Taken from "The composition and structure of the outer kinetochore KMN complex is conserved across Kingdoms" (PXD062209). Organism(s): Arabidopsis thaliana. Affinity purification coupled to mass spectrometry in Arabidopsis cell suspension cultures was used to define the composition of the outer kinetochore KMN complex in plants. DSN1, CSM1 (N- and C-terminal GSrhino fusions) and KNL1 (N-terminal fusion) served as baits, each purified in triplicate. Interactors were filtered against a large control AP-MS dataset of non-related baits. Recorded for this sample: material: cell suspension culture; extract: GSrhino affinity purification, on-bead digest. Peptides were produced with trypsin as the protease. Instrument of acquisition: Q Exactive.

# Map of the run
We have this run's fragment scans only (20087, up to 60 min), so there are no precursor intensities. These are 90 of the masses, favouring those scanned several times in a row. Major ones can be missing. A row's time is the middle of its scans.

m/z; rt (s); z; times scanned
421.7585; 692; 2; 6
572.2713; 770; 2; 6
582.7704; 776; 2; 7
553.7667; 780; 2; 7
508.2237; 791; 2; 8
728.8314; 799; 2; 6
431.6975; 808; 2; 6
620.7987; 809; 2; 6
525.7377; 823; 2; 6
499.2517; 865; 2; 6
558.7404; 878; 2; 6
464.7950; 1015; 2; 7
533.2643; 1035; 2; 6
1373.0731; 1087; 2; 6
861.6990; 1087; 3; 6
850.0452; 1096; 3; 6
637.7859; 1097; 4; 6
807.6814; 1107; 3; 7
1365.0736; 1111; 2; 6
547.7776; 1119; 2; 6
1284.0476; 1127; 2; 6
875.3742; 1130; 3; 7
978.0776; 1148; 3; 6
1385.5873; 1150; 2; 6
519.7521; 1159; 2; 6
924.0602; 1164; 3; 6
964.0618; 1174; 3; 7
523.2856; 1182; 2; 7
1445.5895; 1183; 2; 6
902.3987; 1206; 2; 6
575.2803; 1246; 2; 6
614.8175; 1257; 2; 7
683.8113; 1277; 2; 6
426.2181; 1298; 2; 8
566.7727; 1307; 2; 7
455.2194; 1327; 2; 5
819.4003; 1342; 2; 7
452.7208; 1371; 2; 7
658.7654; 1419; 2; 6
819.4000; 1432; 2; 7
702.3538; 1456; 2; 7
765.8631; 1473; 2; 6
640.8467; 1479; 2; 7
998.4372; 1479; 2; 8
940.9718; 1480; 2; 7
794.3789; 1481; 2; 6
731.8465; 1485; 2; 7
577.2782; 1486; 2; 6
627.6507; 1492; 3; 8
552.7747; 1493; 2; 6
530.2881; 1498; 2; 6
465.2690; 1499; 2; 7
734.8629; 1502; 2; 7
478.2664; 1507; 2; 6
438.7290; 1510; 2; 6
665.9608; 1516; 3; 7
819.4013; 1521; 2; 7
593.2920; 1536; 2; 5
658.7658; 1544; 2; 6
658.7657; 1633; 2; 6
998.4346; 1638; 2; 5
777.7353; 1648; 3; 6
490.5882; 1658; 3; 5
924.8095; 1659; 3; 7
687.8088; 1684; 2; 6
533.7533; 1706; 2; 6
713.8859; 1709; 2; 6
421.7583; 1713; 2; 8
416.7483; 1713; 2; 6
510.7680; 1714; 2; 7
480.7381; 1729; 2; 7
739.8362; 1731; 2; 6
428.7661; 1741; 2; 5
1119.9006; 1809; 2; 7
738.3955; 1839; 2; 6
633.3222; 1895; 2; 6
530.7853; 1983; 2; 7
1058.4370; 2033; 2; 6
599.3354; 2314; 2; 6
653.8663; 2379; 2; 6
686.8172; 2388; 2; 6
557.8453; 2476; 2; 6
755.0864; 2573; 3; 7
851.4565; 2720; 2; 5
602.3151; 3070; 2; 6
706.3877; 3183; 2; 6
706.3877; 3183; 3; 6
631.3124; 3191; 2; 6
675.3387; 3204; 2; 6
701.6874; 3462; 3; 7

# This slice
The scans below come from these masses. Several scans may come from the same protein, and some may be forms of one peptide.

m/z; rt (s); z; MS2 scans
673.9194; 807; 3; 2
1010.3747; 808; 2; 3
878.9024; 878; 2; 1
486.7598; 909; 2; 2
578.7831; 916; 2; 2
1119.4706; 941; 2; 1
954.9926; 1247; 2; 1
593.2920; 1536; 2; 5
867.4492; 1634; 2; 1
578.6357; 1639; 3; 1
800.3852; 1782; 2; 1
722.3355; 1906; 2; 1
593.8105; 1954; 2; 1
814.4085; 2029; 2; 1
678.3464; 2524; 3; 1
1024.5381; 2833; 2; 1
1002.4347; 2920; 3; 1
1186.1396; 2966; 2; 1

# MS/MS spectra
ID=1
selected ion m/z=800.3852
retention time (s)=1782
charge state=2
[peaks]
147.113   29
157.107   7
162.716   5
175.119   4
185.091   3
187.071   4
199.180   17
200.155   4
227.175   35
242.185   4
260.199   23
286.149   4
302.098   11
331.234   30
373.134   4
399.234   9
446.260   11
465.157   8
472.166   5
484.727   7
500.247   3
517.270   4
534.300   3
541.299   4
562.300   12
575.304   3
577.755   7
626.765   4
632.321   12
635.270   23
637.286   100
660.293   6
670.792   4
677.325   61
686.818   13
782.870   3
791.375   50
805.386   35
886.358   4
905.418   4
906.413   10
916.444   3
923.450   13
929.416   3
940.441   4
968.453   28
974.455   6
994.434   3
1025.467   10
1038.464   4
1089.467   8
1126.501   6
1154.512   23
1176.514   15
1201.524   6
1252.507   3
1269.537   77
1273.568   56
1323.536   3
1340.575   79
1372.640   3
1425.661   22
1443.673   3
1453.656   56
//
First choice: REIYDQYGEDALK [near certain, 99%]
Protein: Chaperone protein dnaJ 3 (ATJ3, Q94AW8) (or a close relative)
Matched peaks: 147.113 y1, 187.071 int. GE, 242.185 y2-18, 260.199 y2, 286.149 b2, 302.098 int. GED, 331.234 y3, 373.134 int. GEDA, 399.234 b3, 446.260 y4, 484.727 b7(2+), 534.300 a4, 562.300 b4, 575.304 y5, 577.755 b9(2+), 626.765 b10-17(2+), 632.321 y6, 635.270 b10(2+), 660.293 b5-17, 670.792 b11(2+), 677.325 b5, 791.375 parent-18(2+), 805.386 b6, 906.413 y8-17, 923.450 y8, 968.453 b7, 1025.467 b8, 1038.464 y9, 1154.512 b9, 1201.524 y10, 1252.507 b10-17, 1269.537 b10, 1323.536 b11-17, 1340.575 b11, 1425.661 y12-18, 1443.673 y12, 1453.656 b12

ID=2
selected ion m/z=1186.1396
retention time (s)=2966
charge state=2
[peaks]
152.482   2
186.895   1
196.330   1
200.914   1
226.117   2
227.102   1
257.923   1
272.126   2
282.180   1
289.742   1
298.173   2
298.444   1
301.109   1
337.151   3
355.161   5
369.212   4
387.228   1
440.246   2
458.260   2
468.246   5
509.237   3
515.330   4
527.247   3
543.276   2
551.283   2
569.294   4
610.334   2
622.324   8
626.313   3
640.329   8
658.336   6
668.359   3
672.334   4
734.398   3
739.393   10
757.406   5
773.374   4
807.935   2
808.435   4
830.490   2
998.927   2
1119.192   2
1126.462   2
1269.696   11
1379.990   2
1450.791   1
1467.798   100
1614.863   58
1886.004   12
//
First choice: EAATITAVFPTPNEVMAILVQR [very likely, 90%]
Protein: Exocyst complex component SEC10b (SEC10b, X5JB51) (or a close relative)
Matched peaks: 272.126 b3, 355.161 b4-18, 468.246 b5-18, 515.330 y4, 569.294 b6-18, 640.329 b7-18, 658.336 b7, 734.398 y13(2+), 739.393 b8-18, 757.406 b8, 807.935 y14(2+), 808.435 y14(2+) iso1, 830.490 y7, 1269.696 y11, 1467.798 y13, 1614.863 y14, 1886.004 y17

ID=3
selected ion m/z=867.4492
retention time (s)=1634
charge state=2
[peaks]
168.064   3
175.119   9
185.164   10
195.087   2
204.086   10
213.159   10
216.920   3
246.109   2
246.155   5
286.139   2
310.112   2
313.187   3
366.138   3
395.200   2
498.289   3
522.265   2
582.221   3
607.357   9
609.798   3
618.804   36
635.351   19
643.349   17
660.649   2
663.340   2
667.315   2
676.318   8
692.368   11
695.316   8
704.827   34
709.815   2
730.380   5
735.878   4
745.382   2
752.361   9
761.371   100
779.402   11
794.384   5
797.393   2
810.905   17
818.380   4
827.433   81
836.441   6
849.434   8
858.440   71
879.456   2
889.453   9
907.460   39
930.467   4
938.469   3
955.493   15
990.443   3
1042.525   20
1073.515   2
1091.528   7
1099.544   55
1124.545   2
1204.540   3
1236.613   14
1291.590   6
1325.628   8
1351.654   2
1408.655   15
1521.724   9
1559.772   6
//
First choice: LVLGDHGSQPSPSNVAR [near certain, 99%]
Protein: Exocyst complex component SEC10b (SEC10b, X5JB51) (or a close relative)
Matched peaks: 175.119 y1, 185.164 a2, 195.087 int. HG, 213.159 b2, 246.155 y2, 286.139 int. LGD, 310.112 int. GDH, 498.289 b5, 607.357 a6, 609.798 y12-18(2+), 618.804 y12(2+), 635.351 b6, 643.349 y6, 667.315 y13-18(2+), 676.318 y13(2+), 692.368 b7, 704.827 y14(2+), 730.380 y7, 752.361 y15-18(2+), 761.371 y15(2+), 779.402 b8, 810.905 y16(2+), 827.433 y8, 858.440 parent-18(2+), 889.453 b9-18, 907.460 b9, 938.469 y9-17, 955.493 y9, 1042.525 y10, 1099.544 y11, 1236.613 y12, 1408.655 y14, 1521.724 y15, 1559.772 b16

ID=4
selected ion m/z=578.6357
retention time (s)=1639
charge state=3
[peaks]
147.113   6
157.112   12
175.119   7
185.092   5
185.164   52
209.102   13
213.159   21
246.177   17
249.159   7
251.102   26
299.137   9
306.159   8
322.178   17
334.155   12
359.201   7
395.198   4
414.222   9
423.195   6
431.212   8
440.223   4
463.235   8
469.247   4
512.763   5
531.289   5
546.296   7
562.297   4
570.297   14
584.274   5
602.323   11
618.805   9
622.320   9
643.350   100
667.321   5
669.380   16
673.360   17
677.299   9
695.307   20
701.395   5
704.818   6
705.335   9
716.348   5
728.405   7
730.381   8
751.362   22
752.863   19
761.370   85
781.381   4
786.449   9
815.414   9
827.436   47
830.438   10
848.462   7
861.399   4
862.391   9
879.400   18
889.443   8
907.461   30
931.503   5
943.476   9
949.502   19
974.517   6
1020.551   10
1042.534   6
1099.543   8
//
The same neutral mass as scan 3, at another charge and at about the same time. Recurring here: that scan's y1, y6, y7, y8, y10, y11, y12(2+) and y15(2+).
First choice: LVLGDHGSQPSPSNVAR [near certain, 99%]
Protein: Exocyst complex component SEC10b (SEC10b, X5JB51) (or a close relative)
Matched peaks: 175.119 y1, 185.092 int. PS, 185.164 a2, 213.159 b2, 322.178 y6(2+), 414.222 y8(2+), 423.195 int. LGDH, 469.247 y9-18(2+), 512.763 y10-18(2+), 546.296 y5, 618.805 y12(2+), 643.350 y6, 667.321 y13-18(2+), 730.381 y7, 752.863 y15-17(2+), 761.370 y15(2+), 827.436 y8, 889.443 b9-18, 907.461 b9, 1042.534 y10, 1099.543 y11

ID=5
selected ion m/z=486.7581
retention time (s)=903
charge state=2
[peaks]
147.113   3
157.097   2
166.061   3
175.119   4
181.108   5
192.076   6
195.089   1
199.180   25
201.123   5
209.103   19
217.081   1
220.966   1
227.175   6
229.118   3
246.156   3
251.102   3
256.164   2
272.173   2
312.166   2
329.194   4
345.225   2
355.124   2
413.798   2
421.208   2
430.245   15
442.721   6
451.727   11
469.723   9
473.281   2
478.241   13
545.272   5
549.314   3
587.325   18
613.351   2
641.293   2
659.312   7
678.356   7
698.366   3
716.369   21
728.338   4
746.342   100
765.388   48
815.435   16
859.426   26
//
First choice: ILSNDTGPR [near certain, 99%]
Protein: hypothetical protein (At5g11760, A0A654G0B1)
Matched peaks: 175.119 y1, 199.180 a2, 201.123 int. LS, 217.081 int. DT, 227.175 b2, 272.173 y2, 312.166 y3-17, 329.194 y3, 421.208 y8-18(2+), 430.245 y4, 478.241 parent-17(2+), 545.272 y5, 641.293 y6-18, 659.312 y6, 728.338 y7-18, 746.342 y7, 859.426 y8

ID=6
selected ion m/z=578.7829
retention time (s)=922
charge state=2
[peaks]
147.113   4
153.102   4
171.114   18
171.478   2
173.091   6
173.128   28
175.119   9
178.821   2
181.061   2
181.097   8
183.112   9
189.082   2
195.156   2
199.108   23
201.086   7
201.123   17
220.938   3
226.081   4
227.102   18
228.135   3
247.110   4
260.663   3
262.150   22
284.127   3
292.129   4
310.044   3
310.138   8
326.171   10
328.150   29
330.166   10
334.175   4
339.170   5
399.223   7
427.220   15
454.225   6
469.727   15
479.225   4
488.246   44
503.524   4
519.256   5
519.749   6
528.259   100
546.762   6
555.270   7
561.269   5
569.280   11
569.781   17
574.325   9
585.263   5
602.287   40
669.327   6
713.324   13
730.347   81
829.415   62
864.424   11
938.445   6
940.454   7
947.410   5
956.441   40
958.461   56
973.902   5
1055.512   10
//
First choice: TPEVQNPESR [near certain, 99%]
Protein: hypothetical protein (At5g11760, A0A654G0B1)
Matched peaks: 171.114 a2, 175.119 y1, 181.097 b2-18, 199.108 b2, 227.102 int. PE, 228.135 int. VQ, 262.150 y2, 310.138 b3-18, 326.171 int. PEV, 328.150 b3, 399.223 a4, 427.220 b4, 488.246 y4, 519.256 y9-18(2+), 519.749 y9-17(2+), 528.259 y9(2+), 569.781 parent-18(2+), 585.263 y5-17, 602.287 y5, 669.327 b6, 713.324 y6-17, 730.347 y6, 829.415 y7, 940.454 y8-18, 958.461 y8, 1055.512 y9

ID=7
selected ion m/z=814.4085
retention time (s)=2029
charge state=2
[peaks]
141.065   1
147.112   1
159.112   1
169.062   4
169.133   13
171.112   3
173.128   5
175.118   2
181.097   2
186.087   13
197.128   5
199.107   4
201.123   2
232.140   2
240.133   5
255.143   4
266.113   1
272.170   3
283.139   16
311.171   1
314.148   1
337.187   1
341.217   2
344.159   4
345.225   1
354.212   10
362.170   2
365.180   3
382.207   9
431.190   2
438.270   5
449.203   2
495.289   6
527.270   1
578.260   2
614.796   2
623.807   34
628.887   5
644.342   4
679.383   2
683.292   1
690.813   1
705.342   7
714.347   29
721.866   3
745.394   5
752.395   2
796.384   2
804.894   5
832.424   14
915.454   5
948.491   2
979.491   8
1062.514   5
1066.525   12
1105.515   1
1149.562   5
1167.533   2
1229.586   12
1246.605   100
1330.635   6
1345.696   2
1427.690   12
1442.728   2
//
First choice: ANPVPSFYQEGPPPK [near certain, 99%]
Protein: Protein WVD2-like 2 (WDL2, Q9ASW8)
Matched peaks: 147.112 y1, 169.062 b2-17, 169.133 int. PV-28, 186.087 b2, 197.128 int. PV, 255.143 a3, 266.113 b3-17, 283.139 b3, 311.171 int. NPV, 341.217 y3, 354.212 a4, 365.180 b4-17, 382.207 b4, 438.270 y4, 495.289 y5, 614.796 y11-18(2+), 623.807 y11(2+), 721.866 y13(2+), 752.395 y7, 915.454 y8, 1062.514 y9, 1149.562 y10, 1229.586 y11-17, 1246.605 y11, 1442.728 y13

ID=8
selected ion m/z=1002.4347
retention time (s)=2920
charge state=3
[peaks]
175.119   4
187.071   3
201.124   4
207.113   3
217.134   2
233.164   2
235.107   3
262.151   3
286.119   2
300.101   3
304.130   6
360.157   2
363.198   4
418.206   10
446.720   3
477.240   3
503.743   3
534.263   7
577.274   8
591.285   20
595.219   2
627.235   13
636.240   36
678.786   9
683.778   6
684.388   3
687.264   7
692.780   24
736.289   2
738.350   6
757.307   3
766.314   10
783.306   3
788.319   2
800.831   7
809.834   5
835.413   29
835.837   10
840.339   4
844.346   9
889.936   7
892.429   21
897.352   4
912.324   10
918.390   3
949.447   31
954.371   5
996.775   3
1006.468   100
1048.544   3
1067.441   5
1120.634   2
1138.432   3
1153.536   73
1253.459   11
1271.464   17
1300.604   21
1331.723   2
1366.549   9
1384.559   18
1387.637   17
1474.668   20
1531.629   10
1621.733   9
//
First choice: EGMGGGGGGHDPFDIFSSFFGGGPFGGNTSR [near certain, 99%]
Protein: Chaperone protein dnaJ 3 (ATJ3, Q94AW8)
Matched peaks: 175.119 y1, 187.071 b2, 207.113 int. FS-28, 235.107 int. FS, 262.151 y2, 300.101 b3-18, 360.157 int. DPF, 363.198 y3, 418.206 y8(2+), 446.720 y9(2+), 477.240 y4, 503.743 y11(2+), 534.263 y5, 577.274 y12(2+), 591.285 y6, 627.235 b14-18(2+), 636.240 b14(2+), 683.778 b15-18(2+), 692.780 b15(2+), 738.350 y7, 757.307 b16-18(2+), 766.314 b16(2+), 800.831 b17-18(2+), 809.834 b17(2+), 835.413 y8, 844.346 b18-18(2+), 892.429 y9, 912.324 b11, 949.447 y10, 1006.468 y11, 1138.432 b13-18, 1153.536 y12, 1253.459 b14-18, 1271.464 b14, 1300.604 y13, 1366.549 b15-18, 1384.559 b15, 1387.637 y14, 1474.668 y15, 1531.629 b16, 1621.733 y16

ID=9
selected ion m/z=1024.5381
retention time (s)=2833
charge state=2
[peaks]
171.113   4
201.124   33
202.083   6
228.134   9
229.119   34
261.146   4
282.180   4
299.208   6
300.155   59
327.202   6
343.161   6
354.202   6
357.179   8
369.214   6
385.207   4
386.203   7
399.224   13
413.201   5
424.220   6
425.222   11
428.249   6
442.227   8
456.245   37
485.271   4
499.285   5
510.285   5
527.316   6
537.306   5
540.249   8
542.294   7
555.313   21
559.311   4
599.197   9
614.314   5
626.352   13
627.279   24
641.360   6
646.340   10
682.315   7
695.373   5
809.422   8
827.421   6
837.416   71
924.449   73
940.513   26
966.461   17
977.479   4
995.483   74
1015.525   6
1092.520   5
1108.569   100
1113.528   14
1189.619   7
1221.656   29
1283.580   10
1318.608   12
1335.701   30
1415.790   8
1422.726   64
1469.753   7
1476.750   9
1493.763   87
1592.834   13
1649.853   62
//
First choice: DIAVGVASNIIASPISDFMK [near certain, 99%]
Protein: Calmodulin-like protein 12 (CML12, P25071)
Matched peaks: 171.113 int. AV, 201.124 a2, 202.083 int. SN, 228.134 int. NI, 229.119 b2, 300.155 b3, 327.202 int. AVGV, 369.214 int. IASP, 385.207 int. SPIS, 386.203 int. ASNI, 399.224 b4, 413.201 int. PISD, 425.222 y3, 428.249 a5, 456.245 b5, 527.316 a6, 537.306 b6-18, 540.249 y4, 555.313 b6, 626.352 b7, 627.279 y5, 695.373 b8-18, 809.422 b9-18, 827.421 b9, 837.416 y7, 924.449 y8, 940.513 b10, 977.479 y9-18, 995.483 y9, 1015.525 parent-18(2+), 1108.569 y10, 1221.656 y11, 1335.701 y12, 1422.726 y13, 1476.750 y14-17, 1493.763 y14, 1592.834 y15, 1649.853 y16

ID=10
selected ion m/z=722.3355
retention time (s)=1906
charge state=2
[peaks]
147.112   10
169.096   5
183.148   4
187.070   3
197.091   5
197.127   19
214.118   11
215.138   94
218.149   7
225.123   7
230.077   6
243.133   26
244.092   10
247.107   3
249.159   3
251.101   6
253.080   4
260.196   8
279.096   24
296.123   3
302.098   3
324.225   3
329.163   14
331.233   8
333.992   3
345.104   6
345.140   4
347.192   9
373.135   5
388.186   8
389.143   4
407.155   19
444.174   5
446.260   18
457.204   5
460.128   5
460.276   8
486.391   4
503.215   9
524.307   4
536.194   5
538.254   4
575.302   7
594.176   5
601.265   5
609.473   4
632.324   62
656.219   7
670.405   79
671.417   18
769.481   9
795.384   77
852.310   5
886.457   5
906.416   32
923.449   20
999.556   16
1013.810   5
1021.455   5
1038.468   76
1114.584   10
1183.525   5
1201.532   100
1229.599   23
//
Relative to scan 1, the neutral mass is about 156.10 Da lighter. Shared peaks include that scan's y2, y3, y4, y5, y6, y8, y9 and y10. Shifted by that mass: that scan's b3 to 243.133 (b2 here).
First choice: EIYDQYGEDALK [near certain, 99%]
Protein: Chaperone protein dnaJ 3 (ATJ3, Q94AW8) (or a close relative)
Matched peaks: 147.112 y1, 187.070 int. GE, 215.138 a2, 225.123 b2-18, 243.133 b2, 244.092 int. DQ, 251.101 int. YD-28, 260.196 y2, 279.096 int. YD, 302.098 int. GED, 331.233 y3, 373.135 int. GEDA, 388.186 b3-18, 407.155 int. YDQ, 446.260 y4, 503.215 b4-18, 575.302 y5, 601.265 y10(2+), 632.324 y6, 795.384 y7, 906.416 y8-17, 923.449 y8, 1038.468 y9, 1183.525 y10-18, 1201.532 y10
Likely interfering peptide: VNDDNDVPIIEAK (2+), giving 214.118 b2, 218.149 y2, 347.192 y3, 444.174 b4, 460.276 y4, 769.481 y7

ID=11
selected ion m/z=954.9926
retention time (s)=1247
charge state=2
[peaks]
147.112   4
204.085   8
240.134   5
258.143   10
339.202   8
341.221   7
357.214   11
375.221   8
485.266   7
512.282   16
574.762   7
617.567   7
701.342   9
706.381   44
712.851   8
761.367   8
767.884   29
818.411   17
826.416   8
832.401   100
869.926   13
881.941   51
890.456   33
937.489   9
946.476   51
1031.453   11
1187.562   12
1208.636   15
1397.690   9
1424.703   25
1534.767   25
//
First choice: LGSVQTDNTDRPIHEVK [near certain, 99%]
Protein: Peptidyl-prolyl cis-trans isomerase CYP18-2 (CYP18-2, Q9SIH1)
Matched peaks: 147.112 y1, 240.134 b3-18, 258.143 b3, 339.202 b4-18, 357.214 b4, 375.221 y3, 485.266 b5, 512.282 y4, 701.342 b7, 712.851 y12(2+), 767.884 b14(2+), 826.416 y14(2+), 832.401 b15(2+), 869.926 y15(2+), 881.941 b16(2+), 946.476 parent-17(2+), 1031.453 b10, 1187.562 b11, 1208.636 y10, 1397.690 b13, 1424.703 y12, 1534.767 b14

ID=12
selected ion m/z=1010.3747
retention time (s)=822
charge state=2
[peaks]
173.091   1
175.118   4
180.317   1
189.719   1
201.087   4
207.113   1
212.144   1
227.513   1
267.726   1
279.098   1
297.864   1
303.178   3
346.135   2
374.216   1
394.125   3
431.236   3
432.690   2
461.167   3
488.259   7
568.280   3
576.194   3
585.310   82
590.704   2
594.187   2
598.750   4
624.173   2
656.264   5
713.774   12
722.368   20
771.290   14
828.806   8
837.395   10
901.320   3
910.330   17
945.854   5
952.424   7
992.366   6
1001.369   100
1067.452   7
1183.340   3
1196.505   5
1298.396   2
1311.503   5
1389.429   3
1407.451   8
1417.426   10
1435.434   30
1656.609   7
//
First choice: EAYDDDDEDDDHPGGAQR [near certain, 99%]
Protein: Chaperone protein dnaJ 3 (ATJ3, Q94AW8)
Matched peaks: 173.091 a2, 175.118 y1, 201.087 b2, 279.098 int. YD, 303.178 y2, 346.135 b3-18, 374.216 y3, 394.125 int. YDD, 431.236 y4, 461.167 b4-18, 488.259 y5, 568.280 y6-17, 576.194 b5-18, 585.310 y6, 598.750 y11(2+), 656.264 y12(2+), 713.774 y13(2+), 722.368 y7, 771.290 y14(2+), 828.806 y15(2+), 837.395 y8, 901.320 y16-18(2+), 910.330 y16(2+), 945.854 y17(2+), 952.424 y9, 1001.369 parent-18(2+), 1067.452 y10, 1183.340 b10, 1196.505 y11, 1298.396 b11, 1311.503 y12, 1407.451 a12, 1417.426 b12-18, 1435.434 b12, 1656.609 y15

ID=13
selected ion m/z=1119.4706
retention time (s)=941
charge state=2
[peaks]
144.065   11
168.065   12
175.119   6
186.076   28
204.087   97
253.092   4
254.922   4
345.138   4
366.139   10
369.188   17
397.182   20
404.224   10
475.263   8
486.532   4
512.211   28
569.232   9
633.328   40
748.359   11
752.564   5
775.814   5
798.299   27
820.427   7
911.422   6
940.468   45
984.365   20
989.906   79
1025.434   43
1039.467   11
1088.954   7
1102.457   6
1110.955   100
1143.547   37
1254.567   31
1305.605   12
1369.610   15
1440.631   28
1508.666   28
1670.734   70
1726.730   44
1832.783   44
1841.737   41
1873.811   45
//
First choice: STAHDGGGDADTNQYDSAAGATR [near certain, 99%]
Protein: Transcription factor bHLH129 (BHLH129, Q9ZW81)
Matched peaks: 175.119 y1, 253.092 int. HD, 345.138 int. DSAA, 369.188 a4, 397.182 b4, 404.224 y4, 475.263 y5, 512.211 b5, 569.232 b6, 633.328 y7, 748.359 y8, 798.299 b9, 911.422 y9, 984.365 b11, 989.906 y20(2+), 1025.434 y21(2+), 1039.467 y10, 1110.955 parent-17(2+), 1254.567 y12, 1369.610 y13, 1440.631 y14, 1726.730 y18, 1841.737 y19

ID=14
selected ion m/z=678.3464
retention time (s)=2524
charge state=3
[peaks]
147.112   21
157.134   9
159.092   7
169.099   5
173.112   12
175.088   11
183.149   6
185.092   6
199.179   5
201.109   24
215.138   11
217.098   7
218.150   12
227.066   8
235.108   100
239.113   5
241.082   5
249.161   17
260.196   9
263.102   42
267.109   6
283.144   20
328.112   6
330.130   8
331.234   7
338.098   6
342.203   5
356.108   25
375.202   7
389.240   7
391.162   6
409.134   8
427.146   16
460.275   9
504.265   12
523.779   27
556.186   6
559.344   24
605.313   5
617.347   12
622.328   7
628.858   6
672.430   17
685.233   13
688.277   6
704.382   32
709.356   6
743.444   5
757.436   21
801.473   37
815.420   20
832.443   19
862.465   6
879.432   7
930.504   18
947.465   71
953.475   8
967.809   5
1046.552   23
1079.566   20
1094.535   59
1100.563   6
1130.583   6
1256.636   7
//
First choice: no reliable match

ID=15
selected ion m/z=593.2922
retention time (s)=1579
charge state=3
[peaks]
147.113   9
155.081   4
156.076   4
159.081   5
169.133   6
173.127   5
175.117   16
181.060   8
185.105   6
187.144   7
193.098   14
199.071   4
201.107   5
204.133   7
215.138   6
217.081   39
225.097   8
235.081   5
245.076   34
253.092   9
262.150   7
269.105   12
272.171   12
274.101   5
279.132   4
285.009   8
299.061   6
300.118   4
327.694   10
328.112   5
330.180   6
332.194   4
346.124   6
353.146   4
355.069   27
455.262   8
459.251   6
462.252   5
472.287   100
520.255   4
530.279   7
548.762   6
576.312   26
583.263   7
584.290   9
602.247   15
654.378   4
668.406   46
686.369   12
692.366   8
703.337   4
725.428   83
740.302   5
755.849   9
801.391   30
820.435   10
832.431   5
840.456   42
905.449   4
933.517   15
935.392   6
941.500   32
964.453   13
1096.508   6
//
First choice: not identified
A peptide near this m/z would explain some peaks: DETDGPVPLSR (2+), giving 175.117 y1, 245.076 b2, 262.150 y2, 346.124 b3, 472.287 y4, 668.406 y6, 725.428 y7, 840.456 y8, 941.500 y9

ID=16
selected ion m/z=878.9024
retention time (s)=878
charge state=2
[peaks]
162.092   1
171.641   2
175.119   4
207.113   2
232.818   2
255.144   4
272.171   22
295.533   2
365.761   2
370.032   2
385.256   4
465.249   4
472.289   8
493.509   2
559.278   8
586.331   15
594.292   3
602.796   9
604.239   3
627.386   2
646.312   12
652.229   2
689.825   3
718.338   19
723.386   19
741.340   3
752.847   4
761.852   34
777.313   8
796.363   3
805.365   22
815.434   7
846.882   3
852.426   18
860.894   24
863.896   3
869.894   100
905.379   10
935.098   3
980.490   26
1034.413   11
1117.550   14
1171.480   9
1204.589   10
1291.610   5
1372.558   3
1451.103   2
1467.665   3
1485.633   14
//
First choice: FSSGSSSHQEHNSLPR [near certain, 99%]
Protein: Transcription factor bHLH129 (BHLH129, Q9ZW81)
Matched peaks: 175.119 y1, 207.113 a2, 255.144 y2-17, 272.171 y2, 385.256 y3, 472.289 y4, 559.278 y9(2+), 586.331 y5, 602.796 y10(2+), 646.312 y11(2+), 689.825 y12(2+), 718.338 y13(2+), 723.386 y6, 752.847 y14-18(2+), 761.852 y14(2+), 777.313 b8, 796.363 y15-18(2+), 805.365 y15(2+), 852.426 y7, 869.894 parent-18(2+), 905.379 b9, 980.490 y8, 1034.413 b10, 1117.550 y9, 1171.480 b11, 1204.589 y10, 1291.610 y11, 1372.558 b13, 1485.633 b14

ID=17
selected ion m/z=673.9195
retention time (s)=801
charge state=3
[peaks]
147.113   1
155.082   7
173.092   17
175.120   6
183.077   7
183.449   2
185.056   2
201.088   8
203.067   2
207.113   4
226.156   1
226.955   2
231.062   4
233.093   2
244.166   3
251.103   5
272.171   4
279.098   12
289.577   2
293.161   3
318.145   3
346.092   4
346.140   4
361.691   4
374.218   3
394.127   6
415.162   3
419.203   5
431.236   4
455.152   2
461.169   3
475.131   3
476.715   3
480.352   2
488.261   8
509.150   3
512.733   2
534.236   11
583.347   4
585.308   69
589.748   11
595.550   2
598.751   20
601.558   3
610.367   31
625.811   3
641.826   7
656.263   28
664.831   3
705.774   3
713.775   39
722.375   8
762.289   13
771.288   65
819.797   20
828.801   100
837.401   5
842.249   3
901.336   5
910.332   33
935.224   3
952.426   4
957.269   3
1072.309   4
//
Same neutral mass as scan 12, at another charge and at about the same time. Recurring here: that scan's y8, y9, y11(2+), y12(2+), y13(2+), y14(2+), y15(2+) and y16(2+).
First choice: EAYDDDDEDDDHPGGAQR [near certain, 99%]
Protein: Chaperone protein dnaJ 3 (ATJ3, Q94AW8)
Matched peaks: 155.082 int. PG, 173.092 a2, 175.120 y1, 183.077 b2-18, 201.088 b2, 203.067 int. DD-28, 231.062 int. DD, 251.103 int. YD-28, 279.098 int. YD, 293.161 y6(2+), 346.092 int. DDD, 346.140 b3-18, 361.691 y7(2+), 374.218 y3, 394.127 int. YDD, 419.203 y8(2+), 431.236 y4, 461.169 b4-18, 475.131 int. DDDE, 476.715 y9(2+), 488.261 y5, 509.150 int. YDDD, 534.236 y10(2+), 585.308 y6, 589.748 y11-18(2+), 598.751 y11(2+), 656.263 y12(2+), 713.775 y13(2+), 722.375 y7, 762.289 y14-18(2+), 771.288 y14(2+), 819.797 y15-18(2+), 828.801 y15(2+), 837.401 y8, 901.336 y16-18(2+), 910.332 y16(2+), 952.426 y9

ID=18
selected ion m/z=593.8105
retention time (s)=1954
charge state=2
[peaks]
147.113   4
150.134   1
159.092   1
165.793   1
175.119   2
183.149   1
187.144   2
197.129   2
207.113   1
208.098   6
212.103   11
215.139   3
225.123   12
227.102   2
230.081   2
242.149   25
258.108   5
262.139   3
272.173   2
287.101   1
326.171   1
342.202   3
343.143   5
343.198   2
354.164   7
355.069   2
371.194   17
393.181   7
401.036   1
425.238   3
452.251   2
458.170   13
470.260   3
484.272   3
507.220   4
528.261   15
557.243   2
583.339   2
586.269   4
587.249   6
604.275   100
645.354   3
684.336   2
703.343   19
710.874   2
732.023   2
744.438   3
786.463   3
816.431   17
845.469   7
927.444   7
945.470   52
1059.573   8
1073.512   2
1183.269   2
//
First choice: LQELVPNMDK [near certain, 99%]
Protein: Transcription factor bHLH129 (BHLH129, Q9ZW81) (or a close relative)
Matched peaks: 147.113 y1, 197.129 int. VP, 212.103 int. PN, 225.123 b2-17, 242.149 b2, 258.108 int. QE, 262.139 y2, 342.202 int. ELV, 343.143 int. PNM, 343.198 a3, 354.164 b3-17, 371.194 b3, 393.181 y3, 458.170 int. PNMD, 470.260 int. QELV, 484.272 b4, 507.220 y4, 528.261 y9-18(2+), 583.339 b5, 586.269 y5-18, 587.249 y5-17, 604.275 y5, 703.343 y6, 816.431 y7, 927.444 y8-18, 945.470 y8, 1073.512 y9

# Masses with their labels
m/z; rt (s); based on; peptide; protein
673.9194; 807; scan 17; EAYDDDDEDDDHPGGAQR; ATJ3
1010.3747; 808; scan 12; EAYDDDDEDDDHPGGAQR; ATJ3
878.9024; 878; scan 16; FSSGSSSHQEHNSLPR; BHLH129
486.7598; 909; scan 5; ILSNDTGPR; hypothetical protein (A0A654G0B1)
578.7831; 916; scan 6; TPEVQNPESR; hypothetical protein (A0A654G0B1)
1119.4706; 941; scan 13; STAHDGGGDADTNQYDSAAGATR; BHLH129
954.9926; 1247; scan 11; LGSVQTDNTDRPIHEVK; CYP18-2
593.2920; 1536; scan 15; unlabelled; -
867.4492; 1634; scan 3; LVLGDHGSQPSPSNVAR; SEC10b (or a close relative)
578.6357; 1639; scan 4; LVLGDHGSQPSPSNVAR; SEC10b (or a close relative)
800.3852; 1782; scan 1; REIYDQYGEDALK; ATJ3 (or a close relative)
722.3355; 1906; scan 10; EIYDQYGEDALK; ATJ3 (or a close relative)
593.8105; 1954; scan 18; LQELVPNMDK; BHLH129 (or a close relative)
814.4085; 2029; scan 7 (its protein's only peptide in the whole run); ANPVPSFYQEGPPPK; WDL2 (rests on one peptide)
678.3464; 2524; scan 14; unlabelled; -
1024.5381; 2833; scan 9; DIAVGVASNIIASPISDFMK; CML12
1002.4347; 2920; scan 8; EGMGGGGGGHDPFDIFSSFFGGGPFGGNTSR; ATJ3
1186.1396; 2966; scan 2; EAATITAVFPTPNEVMAILVQR; SEC10b (or a close relative)

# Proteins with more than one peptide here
- Scans 1, 8, 10, 12 and 17: 4 peptides of Chaperone protein dnaJ 3 (ATJ3, Q94AW8). These scans cover residues 68-111 and 397-414 of its 420 residues. 2 of the peptides could also come from a close relative.
- Scans 2, 3 and 4: 2 peptides of Exocyst complex component SEC10b (SEC10b, X5JB51). These scans cover residues 319-335 and 351-372 of its 829 residues. Each could also come from a close relative.
- Scans 5 and 6: 2 peptides of hypothetical protein (At5g11760, A0A654G0B1). These scans cover residues 51-60 and 96-104 of its 181 residues.
- Scans 13, 16 and 18: 3 peptides of Transcription factor bHLH129 (BHLH129, Q9ZW81). These scans cover residues 9-31, 132-147 and 262-271 of its 297 residues. 1 of the peptides could also come from a close relative.